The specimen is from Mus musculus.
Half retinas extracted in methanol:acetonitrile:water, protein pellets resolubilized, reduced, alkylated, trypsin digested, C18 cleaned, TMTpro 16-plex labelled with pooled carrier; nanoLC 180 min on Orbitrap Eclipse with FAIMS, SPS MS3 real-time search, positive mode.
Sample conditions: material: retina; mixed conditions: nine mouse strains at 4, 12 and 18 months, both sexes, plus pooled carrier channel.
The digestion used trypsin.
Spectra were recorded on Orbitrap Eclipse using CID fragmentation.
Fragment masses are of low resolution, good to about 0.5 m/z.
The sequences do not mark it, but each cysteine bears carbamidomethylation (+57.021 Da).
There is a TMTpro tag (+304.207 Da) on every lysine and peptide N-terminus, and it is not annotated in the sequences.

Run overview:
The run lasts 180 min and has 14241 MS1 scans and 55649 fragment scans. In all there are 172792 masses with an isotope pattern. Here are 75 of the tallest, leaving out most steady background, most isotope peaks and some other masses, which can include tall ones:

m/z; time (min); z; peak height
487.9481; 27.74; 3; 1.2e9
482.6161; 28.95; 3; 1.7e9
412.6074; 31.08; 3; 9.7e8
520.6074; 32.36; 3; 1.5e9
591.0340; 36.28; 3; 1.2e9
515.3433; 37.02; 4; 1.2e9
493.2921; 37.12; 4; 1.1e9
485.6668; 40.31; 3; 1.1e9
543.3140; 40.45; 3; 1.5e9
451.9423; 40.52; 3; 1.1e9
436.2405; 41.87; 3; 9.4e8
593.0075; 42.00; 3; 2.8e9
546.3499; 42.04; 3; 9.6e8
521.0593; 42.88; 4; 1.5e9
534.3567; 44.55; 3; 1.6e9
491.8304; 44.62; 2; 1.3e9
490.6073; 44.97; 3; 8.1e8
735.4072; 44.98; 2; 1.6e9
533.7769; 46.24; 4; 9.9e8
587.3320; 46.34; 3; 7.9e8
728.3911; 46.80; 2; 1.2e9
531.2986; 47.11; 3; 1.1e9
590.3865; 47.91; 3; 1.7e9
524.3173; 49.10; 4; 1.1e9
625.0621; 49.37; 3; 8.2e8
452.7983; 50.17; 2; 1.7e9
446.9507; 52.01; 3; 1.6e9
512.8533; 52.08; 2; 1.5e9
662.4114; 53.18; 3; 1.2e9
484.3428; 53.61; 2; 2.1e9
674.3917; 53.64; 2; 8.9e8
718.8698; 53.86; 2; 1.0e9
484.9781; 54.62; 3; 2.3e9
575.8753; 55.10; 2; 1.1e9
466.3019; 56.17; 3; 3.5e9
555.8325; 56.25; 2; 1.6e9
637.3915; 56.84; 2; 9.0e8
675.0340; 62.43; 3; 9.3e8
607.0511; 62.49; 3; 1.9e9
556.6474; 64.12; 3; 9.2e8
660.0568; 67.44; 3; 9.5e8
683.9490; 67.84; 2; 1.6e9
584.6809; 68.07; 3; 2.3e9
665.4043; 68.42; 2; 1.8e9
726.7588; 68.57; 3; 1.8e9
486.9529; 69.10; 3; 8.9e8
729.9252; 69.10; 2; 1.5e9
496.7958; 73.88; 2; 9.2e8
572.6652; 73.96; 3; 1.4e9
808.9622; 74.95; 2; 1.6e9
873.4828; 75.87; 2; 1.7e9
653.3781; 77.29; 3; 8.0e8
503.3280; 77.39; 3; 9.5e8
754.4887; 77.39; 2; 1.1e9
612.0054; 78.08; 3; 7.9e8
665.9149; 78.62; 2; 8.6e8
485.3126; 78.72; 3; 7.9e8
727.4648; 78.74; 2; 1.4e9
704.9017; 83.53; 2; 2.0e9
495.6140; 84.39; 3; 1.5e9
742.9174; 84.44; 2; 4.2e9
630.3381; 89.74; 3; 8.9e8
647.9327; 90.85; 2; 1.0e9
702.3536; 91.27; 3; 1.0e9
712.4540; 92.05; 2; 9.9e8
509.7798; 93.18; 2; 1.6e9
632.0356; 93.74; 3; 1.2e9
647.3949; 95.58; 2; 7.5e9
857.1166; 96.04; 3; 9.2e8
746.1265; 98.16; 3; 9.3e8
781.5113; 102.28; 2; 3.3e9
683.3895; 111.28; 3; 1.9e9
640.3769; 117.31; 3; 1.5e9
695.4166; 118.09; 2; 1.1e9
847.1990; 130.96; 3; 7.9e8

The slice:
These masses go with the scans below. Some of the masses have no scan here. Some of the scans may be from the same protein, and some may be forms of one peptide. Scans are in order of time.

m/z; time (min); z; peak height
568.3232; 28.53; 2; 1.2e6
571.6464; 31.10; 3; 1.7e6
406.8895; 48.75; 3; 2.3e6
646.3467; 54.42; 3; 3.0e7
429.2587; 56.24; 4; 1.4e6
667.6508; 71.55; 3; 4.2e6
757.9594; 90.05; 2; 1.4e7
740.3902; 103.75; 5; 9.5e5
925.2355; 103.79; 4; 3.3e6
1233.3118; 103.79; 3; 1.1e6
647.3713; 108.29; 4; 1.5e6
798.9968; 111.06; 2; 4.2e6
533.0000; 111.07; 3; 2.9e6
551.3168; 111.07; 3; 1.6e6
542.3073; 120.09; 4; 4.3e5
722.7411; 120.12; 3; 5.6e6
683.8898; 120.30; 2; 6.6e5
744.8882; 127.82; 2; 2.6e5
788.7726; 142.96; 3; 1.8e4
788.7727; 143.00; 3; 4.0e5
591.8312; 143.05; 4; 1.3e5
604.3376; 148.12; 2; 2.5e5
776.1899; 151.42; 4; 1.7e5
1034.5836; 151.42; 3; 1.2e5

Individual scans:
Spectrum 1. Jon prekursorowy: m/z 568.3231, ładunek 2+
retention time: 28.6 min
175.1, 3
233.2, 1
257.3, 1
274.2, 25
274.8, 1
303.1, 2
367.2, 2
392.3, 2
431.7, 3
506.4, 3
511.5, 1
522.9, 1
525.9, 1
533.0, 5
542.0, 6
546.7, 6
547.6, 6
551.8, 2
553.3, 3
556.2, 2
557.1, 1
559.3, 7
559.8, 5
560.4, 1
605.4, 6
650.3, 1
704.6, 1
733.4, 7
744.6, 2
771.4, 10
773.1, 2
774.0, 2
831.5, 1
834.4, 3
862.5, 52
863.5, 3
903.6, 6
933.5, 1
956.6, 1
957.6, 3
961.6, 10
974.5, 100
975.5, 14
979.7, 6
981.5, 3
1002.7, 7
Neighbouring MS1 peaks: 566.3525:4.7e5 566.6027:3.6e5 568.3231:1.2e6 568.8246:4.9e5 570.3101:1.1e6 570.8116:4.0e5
Labelled peaks: y1 at 175.1, y2 at 274.2, y6 at 744.6, b2 at 506.4, b3 at 605.4, b4 at 733.4, b5 at 862.5, b6 at 961.6, a5 at 834.4, parent-H2O(2+) at 559.3, b5 13C at 863.5
Possible sequences:
  SNVQEVR, 99%
From: Serine/threonine-protein phosphatase 2A catalytic subunit alpha isoform (Ppp2ca, P63330) (or a close relative)

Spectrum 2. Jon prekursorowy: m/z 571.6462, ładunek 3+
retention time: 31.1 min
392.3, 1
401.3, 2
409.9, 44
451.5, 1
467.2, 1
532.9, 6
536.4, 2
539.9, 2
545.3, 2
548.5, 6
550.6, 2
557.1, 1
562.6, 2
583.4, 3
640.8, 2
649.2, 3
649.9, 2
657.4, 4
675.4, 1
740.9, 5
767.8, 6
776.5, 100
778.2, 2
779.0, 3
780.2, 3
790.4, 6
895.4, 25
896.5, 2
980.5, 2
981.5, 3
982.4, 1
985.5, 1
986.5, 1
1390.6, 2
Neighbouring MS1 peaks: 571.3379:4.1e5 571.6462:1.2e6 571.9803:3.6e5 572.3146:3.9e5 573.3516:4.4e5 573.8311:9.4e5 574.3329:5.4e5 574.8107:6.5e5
Labelled peaks: y2 at 548.5, y4(2+) at 409.9, y6(2+) at 532.9, b3 at 649.2, b5 at 895.4, b7(2+) at 583.4, b5 13C at 896.5
Possible sequences:
  SQEMDNRPK, 99%
From: Adaptin ear-binding coat-associated protein 1 (Necap1, Q9CR95)

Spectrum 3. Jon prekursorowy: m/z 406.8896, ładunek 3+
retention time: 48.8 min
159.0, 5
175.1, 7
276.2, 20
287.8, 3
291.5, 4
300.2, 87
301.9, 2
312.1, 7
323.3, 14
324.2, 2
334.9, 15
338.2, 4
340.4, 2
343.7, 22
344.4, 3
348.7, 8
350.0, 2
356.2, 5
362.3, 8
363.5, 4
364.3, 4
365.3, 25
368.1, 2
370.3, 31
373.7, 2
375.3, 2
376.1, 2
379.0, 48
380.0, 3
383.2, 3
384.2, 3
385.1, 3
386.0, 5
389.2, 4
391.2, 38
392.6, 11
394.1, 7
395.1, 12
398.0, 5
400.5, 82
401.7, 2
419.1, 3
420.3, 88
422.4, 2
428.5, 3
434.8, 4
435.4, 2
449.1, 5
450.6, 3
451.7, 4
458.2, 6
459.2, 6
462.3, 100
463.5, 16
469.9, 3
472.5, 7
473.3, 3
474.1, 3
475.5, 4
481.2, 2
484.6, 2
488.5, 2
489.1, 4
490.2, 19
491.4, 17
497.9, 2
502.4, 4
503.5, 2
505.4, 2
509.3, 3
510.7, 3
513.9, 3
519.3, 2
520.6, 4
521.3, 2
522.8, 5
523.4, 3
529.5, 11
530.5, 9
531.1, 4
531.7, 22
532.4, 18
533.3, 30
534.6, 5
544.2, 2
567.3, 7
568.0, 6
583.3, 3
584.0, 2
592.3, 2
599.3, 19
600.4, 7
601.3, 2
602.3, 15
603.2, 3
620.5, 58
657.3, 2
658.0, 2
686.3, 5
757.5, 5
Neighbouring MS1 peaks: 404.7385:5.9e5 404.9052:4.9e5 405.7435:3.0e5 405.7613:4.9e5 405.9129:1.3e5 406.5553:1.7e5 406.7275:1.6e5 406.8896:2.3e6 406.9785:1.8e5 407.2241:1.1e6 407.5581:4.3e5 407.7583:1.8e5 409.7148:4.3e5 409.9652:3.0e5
Labelled peaks: y1 at 175.1, y2 at 276.2, y3 at 462.3, y4 at 599.3, y4(2+) at 300.2, y5 at 686.3, y5(2+) at 343.7, y6(2+) at 400.5, b1 at 420.3, b2 at 533.3, b3 at 620.5, b4 at 757.5, b4(2+) at 379.0, y5-H2O(2+) at 334.9, y6-H2O(2+) at 391.2, b3-H2O at 602.3, b4-H2O(2+) at 370.3, y3 13C at 463.5, y4 13C at 600.4, b3-H2O 13C at 603.2
Possible sequences:
  DLSHWTR, 99%
From: Beta-1-syntrophin (Sntb1, Q99L88)

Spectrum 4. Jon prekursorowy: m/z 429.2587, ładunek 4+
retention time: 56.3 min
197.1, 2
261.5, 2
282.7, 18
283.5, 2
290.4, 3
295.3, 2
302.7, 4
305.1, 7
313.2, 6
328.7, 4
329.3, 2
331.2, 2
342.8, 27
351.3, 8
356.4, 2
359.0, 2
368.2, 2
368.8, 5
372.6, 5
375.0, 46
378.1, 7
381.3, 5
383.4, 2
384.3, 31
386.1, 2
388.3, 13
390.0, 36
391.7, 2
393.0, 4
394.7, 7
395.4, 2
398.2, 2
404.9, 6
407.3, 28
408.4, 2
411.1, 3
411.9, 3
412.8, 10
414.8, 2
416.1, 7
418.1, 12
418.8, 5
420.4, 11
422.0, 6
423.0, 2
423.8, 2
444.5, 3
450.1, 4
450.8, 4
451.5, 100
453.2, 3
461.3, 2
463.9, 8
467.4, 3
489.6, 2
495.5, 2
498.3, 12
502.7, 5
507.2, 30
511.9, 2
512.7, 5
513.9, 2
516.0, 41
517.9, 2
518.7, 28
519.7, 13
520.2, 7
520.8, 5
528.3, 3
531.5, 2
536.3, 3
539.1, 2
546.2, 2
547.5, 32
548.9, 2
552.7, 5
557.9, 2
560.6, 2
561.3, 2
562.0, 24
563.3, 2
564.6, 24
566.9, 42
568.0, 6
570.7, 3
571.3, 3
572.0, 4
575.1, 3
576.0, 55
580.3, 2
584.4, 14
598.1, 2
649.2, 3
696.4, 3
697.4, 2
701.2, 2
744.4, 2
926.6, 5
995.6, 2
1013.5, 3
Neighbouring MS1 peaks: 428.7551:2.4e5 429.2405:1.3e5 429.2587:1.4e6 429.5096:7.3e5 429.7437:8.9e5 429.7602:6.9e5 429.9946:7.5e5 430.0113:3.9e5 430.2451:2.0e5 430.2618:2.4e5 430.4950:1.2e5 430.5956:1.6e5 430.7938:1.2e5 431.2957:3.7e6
Labelled peaks: y2 at 564.6, y3(2+) at 351.3, y6(2+) at 516.0, y7(2+) at 584.4, y7(3+) at 390.0, b2 at 547.5, b3(2+) at 342.8, b4(2+) at 407.3, b5 at 926.6, b5(2+) at 463.9, b7(2+) at 576.0, b6-H2O(2+) at 498.3, b7-H2O(2+) at 566.9, b7(3+) or y7-H2O(3+) at 384.3, y1 or y5(2+) at 451.5, b6(2+) or y6-H2O(2+) at 507.2
Possible sequences:
  LEHEISHLK, 99%
From: Nucleoprotein TPR (Tpr, F6ZDS4)

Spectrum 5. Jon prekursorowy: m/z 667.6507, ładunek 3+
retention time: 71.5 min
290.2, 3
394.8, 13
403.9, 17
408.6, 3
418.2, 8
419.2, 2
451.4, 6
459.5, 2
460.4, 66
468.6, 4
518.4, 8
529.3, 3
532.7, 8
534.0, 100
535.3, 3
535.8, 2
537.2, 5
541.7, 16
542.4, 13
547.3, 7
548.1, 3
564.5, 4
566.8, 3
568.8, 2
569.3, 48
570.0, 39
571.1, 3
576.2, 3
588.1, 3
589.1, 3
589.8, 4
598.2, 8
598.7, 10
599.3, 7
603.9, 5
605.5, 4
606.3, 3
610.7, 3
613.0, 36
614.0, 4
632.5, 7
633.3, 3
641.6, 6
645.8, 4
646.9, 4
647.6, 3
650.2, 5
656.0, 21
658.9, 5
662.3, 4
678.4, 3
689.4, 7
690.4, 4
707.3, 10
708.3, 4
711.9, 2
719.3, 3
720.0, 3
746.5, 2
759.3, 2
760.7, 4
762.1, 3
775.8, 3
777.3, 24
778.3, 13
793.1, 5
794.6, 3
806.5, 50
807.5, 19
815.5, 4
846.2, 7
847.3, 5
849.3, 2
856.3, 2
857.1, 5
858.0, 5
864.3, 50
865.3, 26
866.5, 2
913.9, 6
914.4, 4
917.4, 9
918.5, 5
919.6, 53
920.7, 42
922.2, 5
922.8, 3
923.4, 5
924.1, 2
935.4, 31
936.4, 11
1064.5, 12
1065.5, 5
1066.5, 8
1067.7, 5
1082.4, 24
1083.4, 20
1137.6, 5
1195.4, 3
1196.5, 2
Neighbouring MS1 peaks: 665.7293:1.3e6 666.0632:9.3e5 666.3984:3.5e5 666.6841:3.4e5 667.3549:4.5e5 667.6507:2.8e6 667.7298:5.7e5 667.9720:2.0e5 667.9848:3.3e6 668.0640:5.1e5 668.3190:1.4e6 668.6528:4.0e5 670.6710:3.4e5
Labelled peaks: y2 at 290.2, y3 at 418.2, y4 at 547.3, y5 at 662.3, y6 at 777.3, y7 at 864.3, y8 at 935.4, y9 at 1082.4, y9(2+) at 541.7, y10(2+) at 598.7, b4 at 707.3, b5 at 806.5, b5(2+) at 403.9, b6 at 919.6, b6(2+) at 460.4, b7 at 1066.5, b7(2+) at 534.0, b8 at 1137.6, b8(2+) at 569.3, b9(2+) at 613.0, y4-H2O at 529.3, y6-H2O at 759.3, y8-H2O at 917.4, y9-H2O(2+) at 532.7, y3 13C at 419.2, b4 13C at 708.3, y6 13C at 778.3, b5 13C at 807.5, y7 13C at 865.3, y8-H2O 13C at 918.5, y8 13C at 936.4, b7 13C at 1067.7, y9 13C at 1083.4
Possible sequences:
  EGDTVIFASDDEQDR, 99%
From: Calcium-dependent secretion activator 1 (Cadps, Q80TJ1) (or a close relative)

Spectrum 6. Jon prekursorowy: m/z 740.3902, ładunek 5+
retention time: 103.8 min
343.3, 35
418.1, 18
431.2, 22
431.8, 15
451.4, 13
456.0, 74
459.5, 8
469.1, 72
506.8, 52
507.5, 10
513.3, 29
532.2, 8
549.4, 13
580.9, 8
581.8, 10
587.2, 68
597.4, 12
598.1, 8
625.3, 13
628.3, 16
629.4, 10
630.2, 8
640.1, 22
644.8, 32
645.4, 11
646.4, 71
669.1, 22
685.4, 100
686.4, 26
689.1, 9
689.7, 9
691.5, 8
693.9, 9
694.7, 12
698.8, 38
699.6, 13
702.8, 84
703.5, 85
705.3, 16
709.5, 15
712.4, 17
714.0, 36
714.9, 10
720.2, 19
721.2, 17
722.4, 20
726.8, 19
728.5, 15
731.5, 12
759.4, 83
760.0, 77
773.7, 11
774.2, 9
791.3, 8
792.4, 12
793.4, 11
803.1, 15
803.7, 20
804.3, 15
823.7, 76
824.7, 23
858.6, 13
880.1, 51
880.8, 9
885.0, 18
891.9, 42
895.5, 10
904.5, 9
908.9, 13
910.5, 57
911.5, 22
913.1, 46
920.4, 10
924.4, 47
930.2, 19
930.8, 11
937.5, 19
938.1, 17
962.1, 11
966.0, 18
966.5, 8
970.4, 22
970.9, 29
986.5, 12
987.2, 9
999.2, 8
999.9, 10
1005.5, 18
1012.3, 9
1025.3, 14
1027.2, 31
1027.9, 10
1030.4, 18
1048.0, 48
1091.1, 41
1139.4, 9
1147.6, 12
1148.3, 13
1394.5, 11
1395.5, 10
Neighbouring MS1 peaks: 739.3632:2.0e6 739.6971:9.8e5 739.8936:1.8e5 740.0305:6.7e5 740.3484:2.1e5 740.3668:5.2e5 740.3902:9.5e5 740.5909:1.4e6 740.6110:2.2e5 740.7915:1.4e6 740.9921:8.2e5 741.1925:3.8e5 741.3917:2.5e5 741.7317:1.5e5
Labelled peaks: y4 at 418.1, y7 at 685.4, y7(2+) at 343.3, y9 at 910.5, y9(2+) at 456.0, y10 at 1025.3, y15(2+) at 803.1, y17(2+) at 913.1, y18(2+) at 970.4, y19(2+) at 1027.2, y20(2+) at 1091.1, b6(2+) at 646.4, b8(2+) at 759.4, b9(2+) at 823.7, b10(2+) at 880.1, b13(2+) at 1048.0, a1 at 709.5, y5-H2O or y10(2+) at 513.3, y13(2+) or b7(2+) at 702.8, b3 or b11(2+) at 937.5, y21(2+) or b15(2+) at 1147.6, y7 13C at 686.4, y9 13C at 911.5
Possible sequences:
  KAEPQELLQLDGYTVDYTDPQPGLEGGR, 99%
From: Calcium-dependent secretion activator 1 (Cadps, Q80TJ1)

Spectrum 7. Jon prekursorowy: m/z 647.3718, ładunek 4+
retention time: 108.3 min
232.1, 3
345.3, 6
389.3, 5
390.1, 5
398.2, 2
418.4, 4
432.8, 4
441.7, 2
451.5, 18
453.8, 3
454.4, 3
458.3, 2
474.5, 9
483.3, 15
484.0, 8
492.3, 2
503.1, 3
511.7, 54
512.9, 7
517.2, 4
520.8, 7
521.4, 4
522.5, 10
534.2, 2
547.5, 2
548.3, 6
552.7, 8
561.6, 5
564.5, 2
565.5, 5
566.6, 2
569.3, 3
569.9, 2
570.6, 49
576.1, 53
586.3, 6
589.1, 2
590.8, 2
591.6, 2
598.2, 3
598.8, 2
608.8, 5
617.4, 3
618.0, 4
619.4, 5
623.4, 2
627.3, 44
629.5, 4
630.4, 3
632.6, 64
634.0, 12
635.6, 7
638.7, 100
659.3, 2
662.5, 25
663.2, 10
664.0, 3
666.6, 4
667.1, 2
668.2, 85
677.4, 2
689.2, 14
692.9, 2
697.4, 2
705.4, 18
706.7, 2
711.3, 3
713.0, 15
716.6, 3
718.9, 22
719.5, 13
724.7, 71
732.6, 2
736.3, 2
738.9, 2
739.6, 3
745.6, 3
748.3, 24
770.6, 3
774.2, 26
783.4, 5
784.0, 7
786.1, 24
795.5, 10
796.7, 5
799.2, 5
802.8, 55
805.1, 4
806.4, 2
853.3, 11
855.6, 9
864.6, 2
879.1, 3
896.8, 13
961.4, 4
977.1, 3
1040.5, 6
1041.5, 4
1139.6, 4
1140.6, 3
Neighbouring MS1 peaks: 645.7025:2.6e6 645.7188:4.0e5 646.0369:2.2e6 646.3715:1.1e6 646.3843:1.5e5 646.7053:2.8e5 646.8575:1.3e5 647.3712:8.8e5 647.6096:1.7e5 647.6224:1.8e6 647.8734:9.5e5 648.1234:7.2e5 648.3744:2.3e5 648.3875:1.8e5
Labelled peaks: y2 at 232.1, y3 at 345.3, y7(2+) at 576.1, y8(2+) at 632.6, y9(2+) at 668.2, y10(2+) at 724.7, y11(2+) at 774.2, y12(2+) at 802.8, y13(2+) at 853.3, y14(2+) at 896.8, b1 at 418.4, b2 at 565.5, b3 at 666.6, b4 at 795.5, b7 at 1040.5, b8 at 1139.6, b9(2+) at 627.3, b10(2+) at 662.5, b11(2+) at 718.9, a3 at 638.7, b2 13C at 566.6, b4 13C at 796.7, b7 13C at 1041.5, b8 13C at 1140.6
Possible sequences:
  LFTESTGVLALEDKELGR, 99%
From: Calcium-dependent secretion activator 1 (Cadps, Q80TJ1) (or a close relative)

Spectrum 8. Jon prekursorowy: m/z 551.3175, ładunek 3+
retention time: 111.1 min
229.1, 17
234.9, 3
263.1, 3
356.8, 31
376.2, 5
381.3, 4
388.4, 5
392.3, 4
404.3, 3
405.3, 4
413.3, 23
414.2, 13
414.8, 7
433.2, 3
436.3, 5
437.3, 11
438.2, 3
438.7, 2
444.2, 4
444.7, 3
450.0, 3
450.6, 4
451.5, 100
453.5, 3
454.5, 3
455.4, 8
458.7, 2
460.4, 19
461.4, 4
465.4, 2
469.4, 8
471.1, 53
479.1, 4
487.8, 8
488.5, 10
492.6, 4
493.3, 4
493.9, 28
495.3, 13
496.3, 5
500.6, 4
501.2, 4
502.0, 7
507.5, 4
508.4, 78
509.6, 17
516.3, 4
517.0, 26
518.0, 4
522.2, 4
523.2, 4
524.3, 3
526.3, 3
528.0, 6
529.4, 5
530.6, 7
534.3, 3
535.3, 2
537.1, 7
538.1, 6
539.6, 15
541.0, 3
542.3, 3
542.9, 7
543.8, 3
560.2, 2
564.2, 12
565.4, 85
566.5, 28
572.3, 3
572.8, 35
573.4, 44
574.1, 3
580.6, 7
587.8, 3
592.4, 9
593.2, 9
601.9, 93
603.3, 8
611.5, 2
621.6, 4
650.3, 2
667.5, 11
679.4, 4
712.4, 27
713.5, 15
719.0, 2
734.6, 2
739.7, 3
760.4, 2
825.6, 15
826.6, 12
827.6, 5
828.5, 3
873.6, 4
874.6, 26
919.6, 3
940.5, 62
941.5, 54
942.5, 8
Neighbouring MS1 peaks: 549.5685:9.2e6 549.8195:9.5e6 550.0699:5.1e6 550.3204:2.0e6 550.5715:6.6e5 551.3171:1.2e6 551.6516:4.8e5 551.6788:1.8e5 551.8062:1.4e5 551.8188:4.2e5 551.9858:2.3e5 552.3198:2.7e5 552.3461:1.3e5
Labelled peaks: y1 at 451.5, y2 at 508.4, y3 at 565.4, y4(2+) at 356.8, b1 at 436.3, b4 at 825.6, b4(2+) at 413.3, b7(2+) at 572.8, b8-H2O(2+) at 592.4, y6(2+) or b5(2+) at 471.1, b3 or y4 at 712.4, y6 or b5 at 940.5, y3 13C at 566.5
Possible sequences:
  MLYLDFGGK, 99%
From: Beta-1-syntrophin (Sntb1, Q99L88)

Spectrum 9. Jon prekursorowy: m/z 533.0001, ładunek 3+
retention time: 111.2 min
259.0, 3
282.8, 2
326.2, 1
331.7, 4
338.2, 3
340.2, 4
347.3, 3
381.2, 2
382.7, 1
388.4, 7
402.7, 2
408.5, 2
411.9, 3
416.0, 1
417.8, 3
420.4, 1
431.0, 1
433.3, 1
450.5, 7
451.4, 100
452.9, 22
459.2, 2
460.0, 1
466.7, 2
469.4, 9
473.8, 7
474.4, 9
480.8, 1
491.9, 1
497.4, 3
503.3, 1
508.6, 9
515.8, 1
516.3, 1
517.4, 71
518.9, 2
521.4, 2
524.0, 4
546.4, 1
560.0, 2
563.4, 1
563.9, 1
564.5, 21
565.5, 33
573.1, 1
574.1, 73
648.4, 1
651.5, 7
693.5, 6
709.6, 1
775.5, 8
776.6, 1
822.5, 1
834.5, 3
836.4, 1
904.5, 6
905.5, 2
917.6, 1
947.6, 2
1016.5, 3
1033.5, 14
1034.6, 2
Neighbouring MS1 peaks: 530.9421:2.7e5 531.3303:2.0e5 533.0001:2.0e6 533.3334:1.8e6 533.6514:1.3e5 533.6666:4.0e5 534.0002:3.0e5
Labelled peaks: y1 at 451.4, y2 at 564.5, y2(2+) at 282.8, y3 at 693.5, y3(2+) at 347.3, y4(2+) at 411.9, b2 at 565.5, b4 at 775.5, b4(2+) at 388.4, b5 at 904.5, b5(2+) at 452.9, b6 at 1033.5, b7(2+) at 574.1, b6-H2O(2+) or y6-NH3(2+) at 508.6, b4 13C at 776.6, b5 13C at 905.5, b6 13C at 1034.6
Possible sequences:
  FIPLEELK, 99%
From: Thymocyte nuclear protein 1 (Thyn1, Q91YJ3)

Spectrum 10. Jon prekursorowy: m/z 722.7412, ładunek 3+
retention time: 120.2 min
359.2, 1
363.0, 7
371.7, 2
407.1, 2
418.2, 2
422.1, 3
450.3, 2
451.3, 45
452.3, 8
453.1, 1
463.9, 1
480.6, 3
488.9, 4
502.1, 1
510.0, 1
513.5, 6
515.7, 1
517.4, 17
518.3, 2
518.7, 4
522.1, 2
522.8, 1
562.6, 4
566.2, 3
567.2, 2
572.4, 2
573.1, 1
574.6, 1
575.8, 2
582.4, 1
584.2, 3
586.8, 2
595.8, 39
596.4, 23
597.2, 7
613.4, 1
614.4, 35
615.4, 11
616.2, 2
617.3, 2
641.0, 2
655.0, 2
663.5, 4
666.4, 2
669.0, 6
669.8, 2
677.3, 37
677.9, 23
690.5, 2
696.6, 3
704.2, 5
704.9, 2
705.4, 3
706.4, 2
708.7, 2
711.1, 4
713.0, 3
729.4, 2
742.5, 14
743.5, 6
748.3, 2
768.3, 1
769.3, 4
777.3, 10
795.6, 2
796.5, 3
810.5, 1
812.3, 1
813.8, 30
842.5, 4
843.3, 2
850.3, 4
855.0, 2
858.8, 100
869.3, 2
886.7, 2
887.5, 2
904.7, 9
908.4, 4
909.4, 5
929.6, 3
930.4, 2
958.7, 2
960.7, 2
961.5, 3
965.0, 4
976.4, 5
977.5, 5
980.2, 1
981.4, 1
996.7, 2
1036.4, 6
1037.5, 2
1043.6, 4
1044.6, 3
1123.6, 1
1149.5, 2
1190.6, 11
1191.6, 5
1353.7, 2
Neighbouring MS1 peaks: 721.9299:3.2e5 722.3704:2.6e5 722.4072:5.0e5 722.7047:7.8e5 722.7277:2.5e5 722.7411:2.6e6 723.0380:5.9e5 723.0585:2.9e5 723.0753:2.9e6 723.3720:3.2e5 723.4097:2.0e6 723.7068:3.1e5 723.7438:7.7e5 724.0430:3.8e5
Labelled peaks: y1 at 451.3, y3 at 742.5, y3(2+) at 371.7, y6 at 1123.6, b2 at 517.4, b5 at 842.5, b6 at 929.6, b7 at 1043.6, b8 at 1190.6, b8(2+) at 595.8, b9(2+) at 677.3, b10(2+) at 713.0, b12(2+) at 858.8, y4-NH3 at 796.5, y2 or b3 at 614.4, y10(2+) or b11(2+) at 777.3, y1 13C at 452.3, b2 13C at 518.3, y3 13C at 743.5, b7 13C at 1044.6, b8 13C at 1191.6
Possible sequences:
  LVPDLSNFYAQYK, 99%
From: Succinate dehydrogenase [ubiquinone] iron-sulfur subunit, mitochondrial (Sdhb, Q9CQA3)

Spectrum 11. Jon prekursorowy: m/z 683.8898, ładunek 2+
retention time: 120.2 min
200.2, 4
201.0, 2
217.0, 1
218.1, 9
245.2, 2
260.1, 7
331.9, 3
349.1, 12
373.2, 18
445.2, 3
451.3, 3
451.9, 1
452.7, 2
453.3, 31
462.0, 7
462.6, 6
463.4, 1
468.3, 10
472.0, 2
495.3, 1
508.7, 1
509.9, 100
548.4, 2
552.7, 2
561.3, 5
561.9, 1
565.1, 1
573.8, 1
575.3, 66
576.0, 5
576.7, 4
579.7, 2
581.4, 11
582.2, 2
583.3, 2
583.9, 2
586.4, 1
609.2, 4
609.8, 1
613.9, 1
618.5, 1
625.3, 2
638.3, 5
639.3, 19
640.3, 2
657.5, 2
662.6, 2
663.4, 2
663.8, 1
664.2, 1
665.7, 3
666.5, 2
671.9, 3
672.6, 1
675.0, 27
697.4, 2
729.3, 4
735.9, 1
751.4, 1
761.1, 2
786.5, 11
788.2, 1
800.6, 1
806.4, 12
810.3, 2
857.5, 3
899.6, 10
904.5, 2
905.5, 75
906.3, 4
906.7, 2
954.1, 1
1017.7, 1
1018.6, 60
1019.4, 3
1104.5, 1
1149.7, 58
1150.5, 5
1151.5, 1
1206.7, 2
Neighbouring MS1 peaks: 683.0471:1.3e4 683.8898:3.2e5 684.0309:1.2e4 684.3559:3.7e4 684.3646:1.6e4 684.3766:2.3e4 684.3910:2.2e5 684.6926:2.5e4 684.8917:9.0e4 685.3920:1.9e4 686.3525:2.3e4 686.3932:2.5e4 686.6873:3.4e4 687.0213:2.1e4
Labelled peaks: y2 at 218.1, y3 at 349.1, y5 at 561.3, y7 at 729.3, y8 at 786.5, y9 at 899.6, b1 at 468.3, b2 at 581.4, b3 at 638.3, b5 at 806.4, b6 at 905.5, b7 at 1018.6, b8 at 1149.7, y2-H2O at 200.2, y4-NH3 at 445.2, parent-H2O(2+) at 675.0
Possible sequences:
  YLGPAVLMQA, 99%
From: Succinate dehydrogenase [ubiquinone] iron-sulfur subunit, mitochondrial (Sdhb, Q9CQA3)

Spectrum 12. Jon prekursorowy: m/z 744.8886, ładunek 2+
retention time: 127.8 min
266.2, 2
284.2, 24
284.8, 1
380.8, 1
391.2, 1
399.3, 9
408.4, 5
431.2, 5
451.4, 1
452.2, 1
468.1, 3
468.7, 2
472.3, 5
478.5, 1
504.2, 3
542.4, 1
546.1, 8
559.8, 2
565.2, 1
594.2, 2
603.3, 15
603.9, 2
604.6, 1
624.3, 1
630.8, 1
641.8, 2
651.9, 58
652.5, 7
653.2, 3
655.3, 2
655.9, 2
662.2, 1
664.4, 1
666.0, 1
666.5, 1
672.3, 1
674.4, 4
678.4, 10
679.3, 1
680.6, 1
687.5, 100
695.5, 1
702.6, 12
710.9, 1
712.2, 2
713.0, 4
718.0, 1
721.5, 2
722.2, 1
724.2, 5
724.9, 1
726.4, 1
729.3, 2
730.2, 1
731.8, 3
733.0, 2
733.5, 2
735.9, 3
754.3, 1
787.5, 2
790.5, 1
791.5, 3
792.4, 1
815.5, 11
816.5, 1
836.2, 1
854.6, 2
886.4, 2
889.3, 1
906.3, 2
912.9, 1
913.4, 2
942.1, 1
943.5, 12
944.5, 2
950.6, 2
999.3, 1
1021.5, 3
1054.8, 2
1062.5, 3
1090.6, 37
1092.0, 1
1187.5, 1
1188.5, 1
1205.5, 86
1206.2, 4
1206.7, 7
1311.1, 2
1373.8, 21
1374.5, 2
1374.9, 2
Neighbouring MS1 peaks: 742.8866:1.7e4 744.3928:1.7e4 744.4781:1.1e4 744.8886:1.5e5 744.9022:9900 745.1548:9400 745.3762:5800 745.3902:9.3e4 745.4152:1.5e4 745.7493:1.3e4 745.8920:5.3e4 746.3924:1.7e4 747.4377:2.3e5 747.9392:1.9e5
Labelled peaks: y3 at 284.2, y4 at 399.3, y9 at 1021.5, b3 at 702.6, b4 at 815.5, b5 at 943.5, b6 at 1090.6, b7 at 1205.5, b9 at 1373.8, parent-H2O(2+) at 735.9, b4 13C at 816.5, b5 13C at 944.5
Possible sequences:
  YSFLQFDPAP, 99%
From: Serine/threonine-protein phosphatase 2A catalytic subunit alpha isoform (Ppp2ca, P63330) (or a close relative)

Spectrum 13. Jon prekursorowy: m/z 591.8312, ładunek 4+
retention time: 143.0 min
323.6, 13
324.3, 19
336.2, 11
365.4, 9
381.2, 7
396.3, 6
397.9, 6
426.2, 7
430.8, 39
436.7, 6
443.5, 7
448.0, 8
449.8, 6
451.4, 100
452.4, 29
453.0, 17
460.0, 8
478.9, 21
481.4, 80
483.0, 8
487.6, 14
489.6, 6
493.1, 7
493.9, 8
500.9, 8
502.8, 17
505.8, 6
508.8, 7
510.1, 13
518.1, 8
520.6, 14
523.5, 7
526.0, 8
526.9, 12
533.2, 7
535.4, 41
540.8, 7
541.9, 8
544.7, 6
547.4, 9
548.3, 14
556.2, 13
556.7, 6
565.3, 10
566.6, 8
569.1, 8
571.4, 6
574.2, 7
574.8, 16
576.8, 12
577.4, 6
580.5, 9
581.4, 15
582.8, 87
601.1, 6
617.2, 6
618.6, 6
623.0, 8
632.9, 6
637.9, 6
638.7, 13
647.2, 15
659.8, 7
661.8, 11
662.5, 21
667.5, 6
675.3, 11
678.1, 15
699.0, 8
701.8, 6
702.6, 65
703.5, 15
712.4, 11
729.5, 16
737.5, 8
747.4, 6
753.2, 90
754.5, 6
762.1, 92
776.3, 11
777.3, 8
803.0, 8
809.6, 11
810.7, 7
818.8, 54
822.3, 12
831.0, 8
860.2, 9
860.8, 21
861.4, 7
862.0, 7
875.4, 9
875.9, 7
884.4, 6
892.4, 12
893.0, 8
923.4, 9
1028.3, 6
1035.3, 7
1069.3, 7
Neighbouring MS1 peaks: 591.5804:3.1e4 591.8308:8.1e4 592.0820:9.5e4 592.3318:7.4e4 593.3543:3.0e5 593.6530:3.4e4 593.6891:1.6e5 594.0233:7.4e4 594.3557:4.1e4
Labelled peaks: y1 at 451.4, y2 at 582.8, y3 at 729.5, y9(2+) at 702.6, y10(2+) at 753.2, y12(2+) at 860.2, b7(2+) at 510.1, b11(2+) at 762.1, b12(2+) at 818.8, b13(2+) at 892.4, a2 at 489.6, a3 at 618.6, y1 13C at 452.4
Possible sequences:
  VLEDVTGEEFVLFMK, 90%
From: Apoptosis inhibitor 5 (Api5, O35841)

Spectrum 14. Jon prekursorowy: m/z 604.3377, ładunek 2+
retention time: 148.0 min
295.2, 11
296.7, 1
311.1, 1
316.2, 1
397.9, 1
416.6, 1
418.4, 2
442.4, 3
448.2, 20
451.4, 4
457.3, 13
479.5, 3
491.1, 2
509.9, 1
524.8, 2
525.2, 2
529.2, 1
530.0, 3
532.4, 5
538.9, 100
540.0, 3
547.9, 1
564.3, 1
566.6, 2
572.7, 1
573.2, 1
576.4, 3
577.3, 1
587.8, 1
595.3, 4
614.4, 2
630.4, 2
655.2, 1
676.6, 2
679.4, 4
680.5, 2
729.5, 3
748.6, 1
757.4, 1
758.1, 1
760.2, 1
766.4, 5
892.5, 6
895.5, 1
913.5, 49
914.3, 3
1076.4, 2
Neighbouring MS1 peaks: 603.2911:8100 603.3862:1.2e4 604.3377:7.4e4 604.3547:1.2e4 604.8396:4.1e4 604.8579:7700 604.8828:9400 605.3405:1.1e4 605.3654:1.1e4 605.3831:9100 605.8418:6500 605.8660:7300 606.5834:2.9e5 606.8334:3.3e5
Labelled peaks: y2 at 295.2, y3 at 442.4, b2 at 532.4, b3 at 679.4, b4 at 766.4, b5 at 913.5, parent-H2O(2+) at 595.3, b3 13C at 680.5
Possible sequences:
  NIFSFYL, 98%
From: Cathepsin D (Ctsd, P18242)

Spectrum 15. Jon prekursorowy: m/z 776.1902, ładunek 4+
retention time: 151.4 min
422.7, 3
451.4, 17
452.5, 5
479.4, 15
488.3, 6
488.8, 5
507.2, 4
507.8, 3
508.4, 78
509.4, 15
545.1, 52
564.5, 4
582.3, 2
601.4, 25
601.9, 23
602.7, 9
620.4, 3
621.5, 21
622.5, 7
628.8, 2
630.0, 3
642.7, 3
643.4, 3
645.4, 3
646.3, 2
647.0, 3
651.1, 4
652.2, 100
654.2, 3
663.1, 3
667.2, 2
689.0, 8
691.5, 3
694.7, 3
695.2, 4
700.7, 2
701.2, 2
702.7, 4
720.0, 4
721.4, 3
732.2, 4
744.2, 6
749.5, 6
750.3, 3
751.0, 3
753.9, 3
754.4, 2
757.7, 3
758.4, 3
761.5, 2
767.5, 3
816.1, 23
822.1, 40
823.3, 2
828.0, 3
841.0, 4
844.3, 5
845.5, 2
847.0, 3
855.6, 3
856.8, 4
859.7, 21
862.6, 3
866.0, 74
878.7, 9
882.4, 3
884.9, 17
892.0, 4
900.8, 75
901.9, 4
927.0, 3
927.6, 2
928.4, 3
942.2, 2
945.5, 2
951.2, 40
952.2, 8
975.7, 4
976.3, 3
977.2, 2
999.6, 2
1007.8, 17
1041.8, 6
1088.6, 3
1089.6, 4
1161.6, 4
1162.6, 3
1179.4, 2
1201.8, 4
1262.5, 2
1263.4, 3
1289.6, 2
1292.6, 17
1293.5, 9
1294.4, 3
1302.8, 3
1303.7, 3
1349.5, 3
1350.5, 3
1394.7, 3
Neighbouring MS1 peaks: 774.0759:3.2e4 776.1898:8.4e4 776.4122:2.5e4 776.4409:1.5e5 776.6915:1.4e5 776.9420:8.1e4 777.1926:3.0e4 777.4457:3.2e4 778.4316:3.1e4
Labelled peaks: y1 at 451.4, y2 at 508.4, y3 at 621.5, y5 at 855.6, y8(2+) at 601.9, y13(2+) at 900.8, y14(2+) at 951.2, y15(2+) at 1007.8, b6 at 862.6, b7 at 975.7, b8 at 1088.6, b8(2+) at 545.1, b9 at 1201.8, b10 at 1302.8, b10(2+) at 652.2, b3-H2O or b9(2+) at 601.4, y1 13C at 452.5, y2 13C at 509.4, y3 13C at 622.5, b10 13C at 1303.7
Possible sequences:
  VTNVGSLLLTPQENESLFSFLGK, 99%
From: Actin nucleation-promoting factor WASL (Wasl, Q91YD9)

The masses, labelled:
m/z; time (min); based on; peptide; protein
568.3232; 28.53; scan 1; SNVQEVR; Ppp2ca (or a close relative)
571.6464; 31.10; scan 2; SQEMDNRPK; Necap1
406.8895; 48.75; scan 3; DLSHWTR; Sntb1
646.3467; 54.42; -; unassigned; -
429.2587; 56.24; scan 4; LEHEISHLK; Tpr
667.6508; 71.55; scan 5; EGDTVIFASDDEQDR; Cadps (or a close relative)
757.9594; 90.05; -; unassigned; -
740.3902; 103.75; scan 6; KAEPQELLQLDGYTVDYTDPQPGLEGGR; Cadps
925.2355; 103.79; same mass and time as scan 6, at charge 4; KAEPQELLQLDGYTVDYTDPQPGLEGGR; Cadps
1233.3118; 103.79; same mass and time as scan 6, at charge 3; KAEPQELLQLDGYTVDYTDPQPGLEGGR; Cadps
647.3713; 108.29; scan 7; LFTESTGVLALEDKELGR; Cadps (or a close relative)
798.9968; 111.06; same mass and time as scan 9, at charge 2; FIPLEELK; Thyn1
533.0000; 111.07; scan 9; FIPLEELK; Thyn1
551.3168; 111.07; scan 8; MLYLDFGGK; Sntb1
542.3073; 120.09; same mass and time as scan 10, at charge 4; LVPDLSNFYAQYK; Sdhb
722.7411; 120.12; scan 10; LVPDLSNFYAQYK; Sdhb
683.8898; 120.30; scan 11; YLGPAVLMQA; Sdhb
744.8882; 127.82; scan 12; YSFLQFDPAP; Ppp2ca (or a close relative)
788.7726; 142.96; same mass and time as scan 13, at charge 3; VLEDVTGEEFVLFMK; Api5
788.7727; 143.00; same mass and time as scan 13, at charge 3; VLEDVTGEEFVLFMK; Api5
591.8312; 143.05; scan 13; VLEDVTGEEFVLFMK; Api5
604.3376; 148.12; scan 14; NIFSFYL; Ctsd
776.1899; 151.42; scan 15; VTNVGSLLLTPQENESLFSFLGK; Wasl
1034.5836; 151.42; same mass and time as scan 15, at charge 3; VTNVGSLLLTPQENESLFSFLGK; Wasl

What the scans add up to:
- Scans 1 and 12: 2 peptides of Serine/threonine-protein phosphatase 2A catalytic subunit alpha isoform (Ppp2ca, P63330). These scans cover residues 43-49 and 284-293 of its 309 residues. Each could also come from a close relative.
- Scans 3 and 8: 2 peptides of Beta-1-syntrophin (Sntb1, Q99L88). These scans cover residues 419-425 and 495-503 of its 537 residues.
- Scans 5, 6 and 7: 3 peptides of Calcium-dependent secretion activator 1 (Cadps, Q80TJ1). These scans cover residues 460-477, 561-588 and 596-610 of its 1355 residues. 2 of the peptides could also come from a close relative.
- Scans 10 and 11: 2 peptides of Succinate dehydrogenase [ubiquinone] iron-sulfur subunit, mitochondrial (Sdhb, Q9CQA3). These scans cover residues 141-153 and 208-217 of its 282 residues.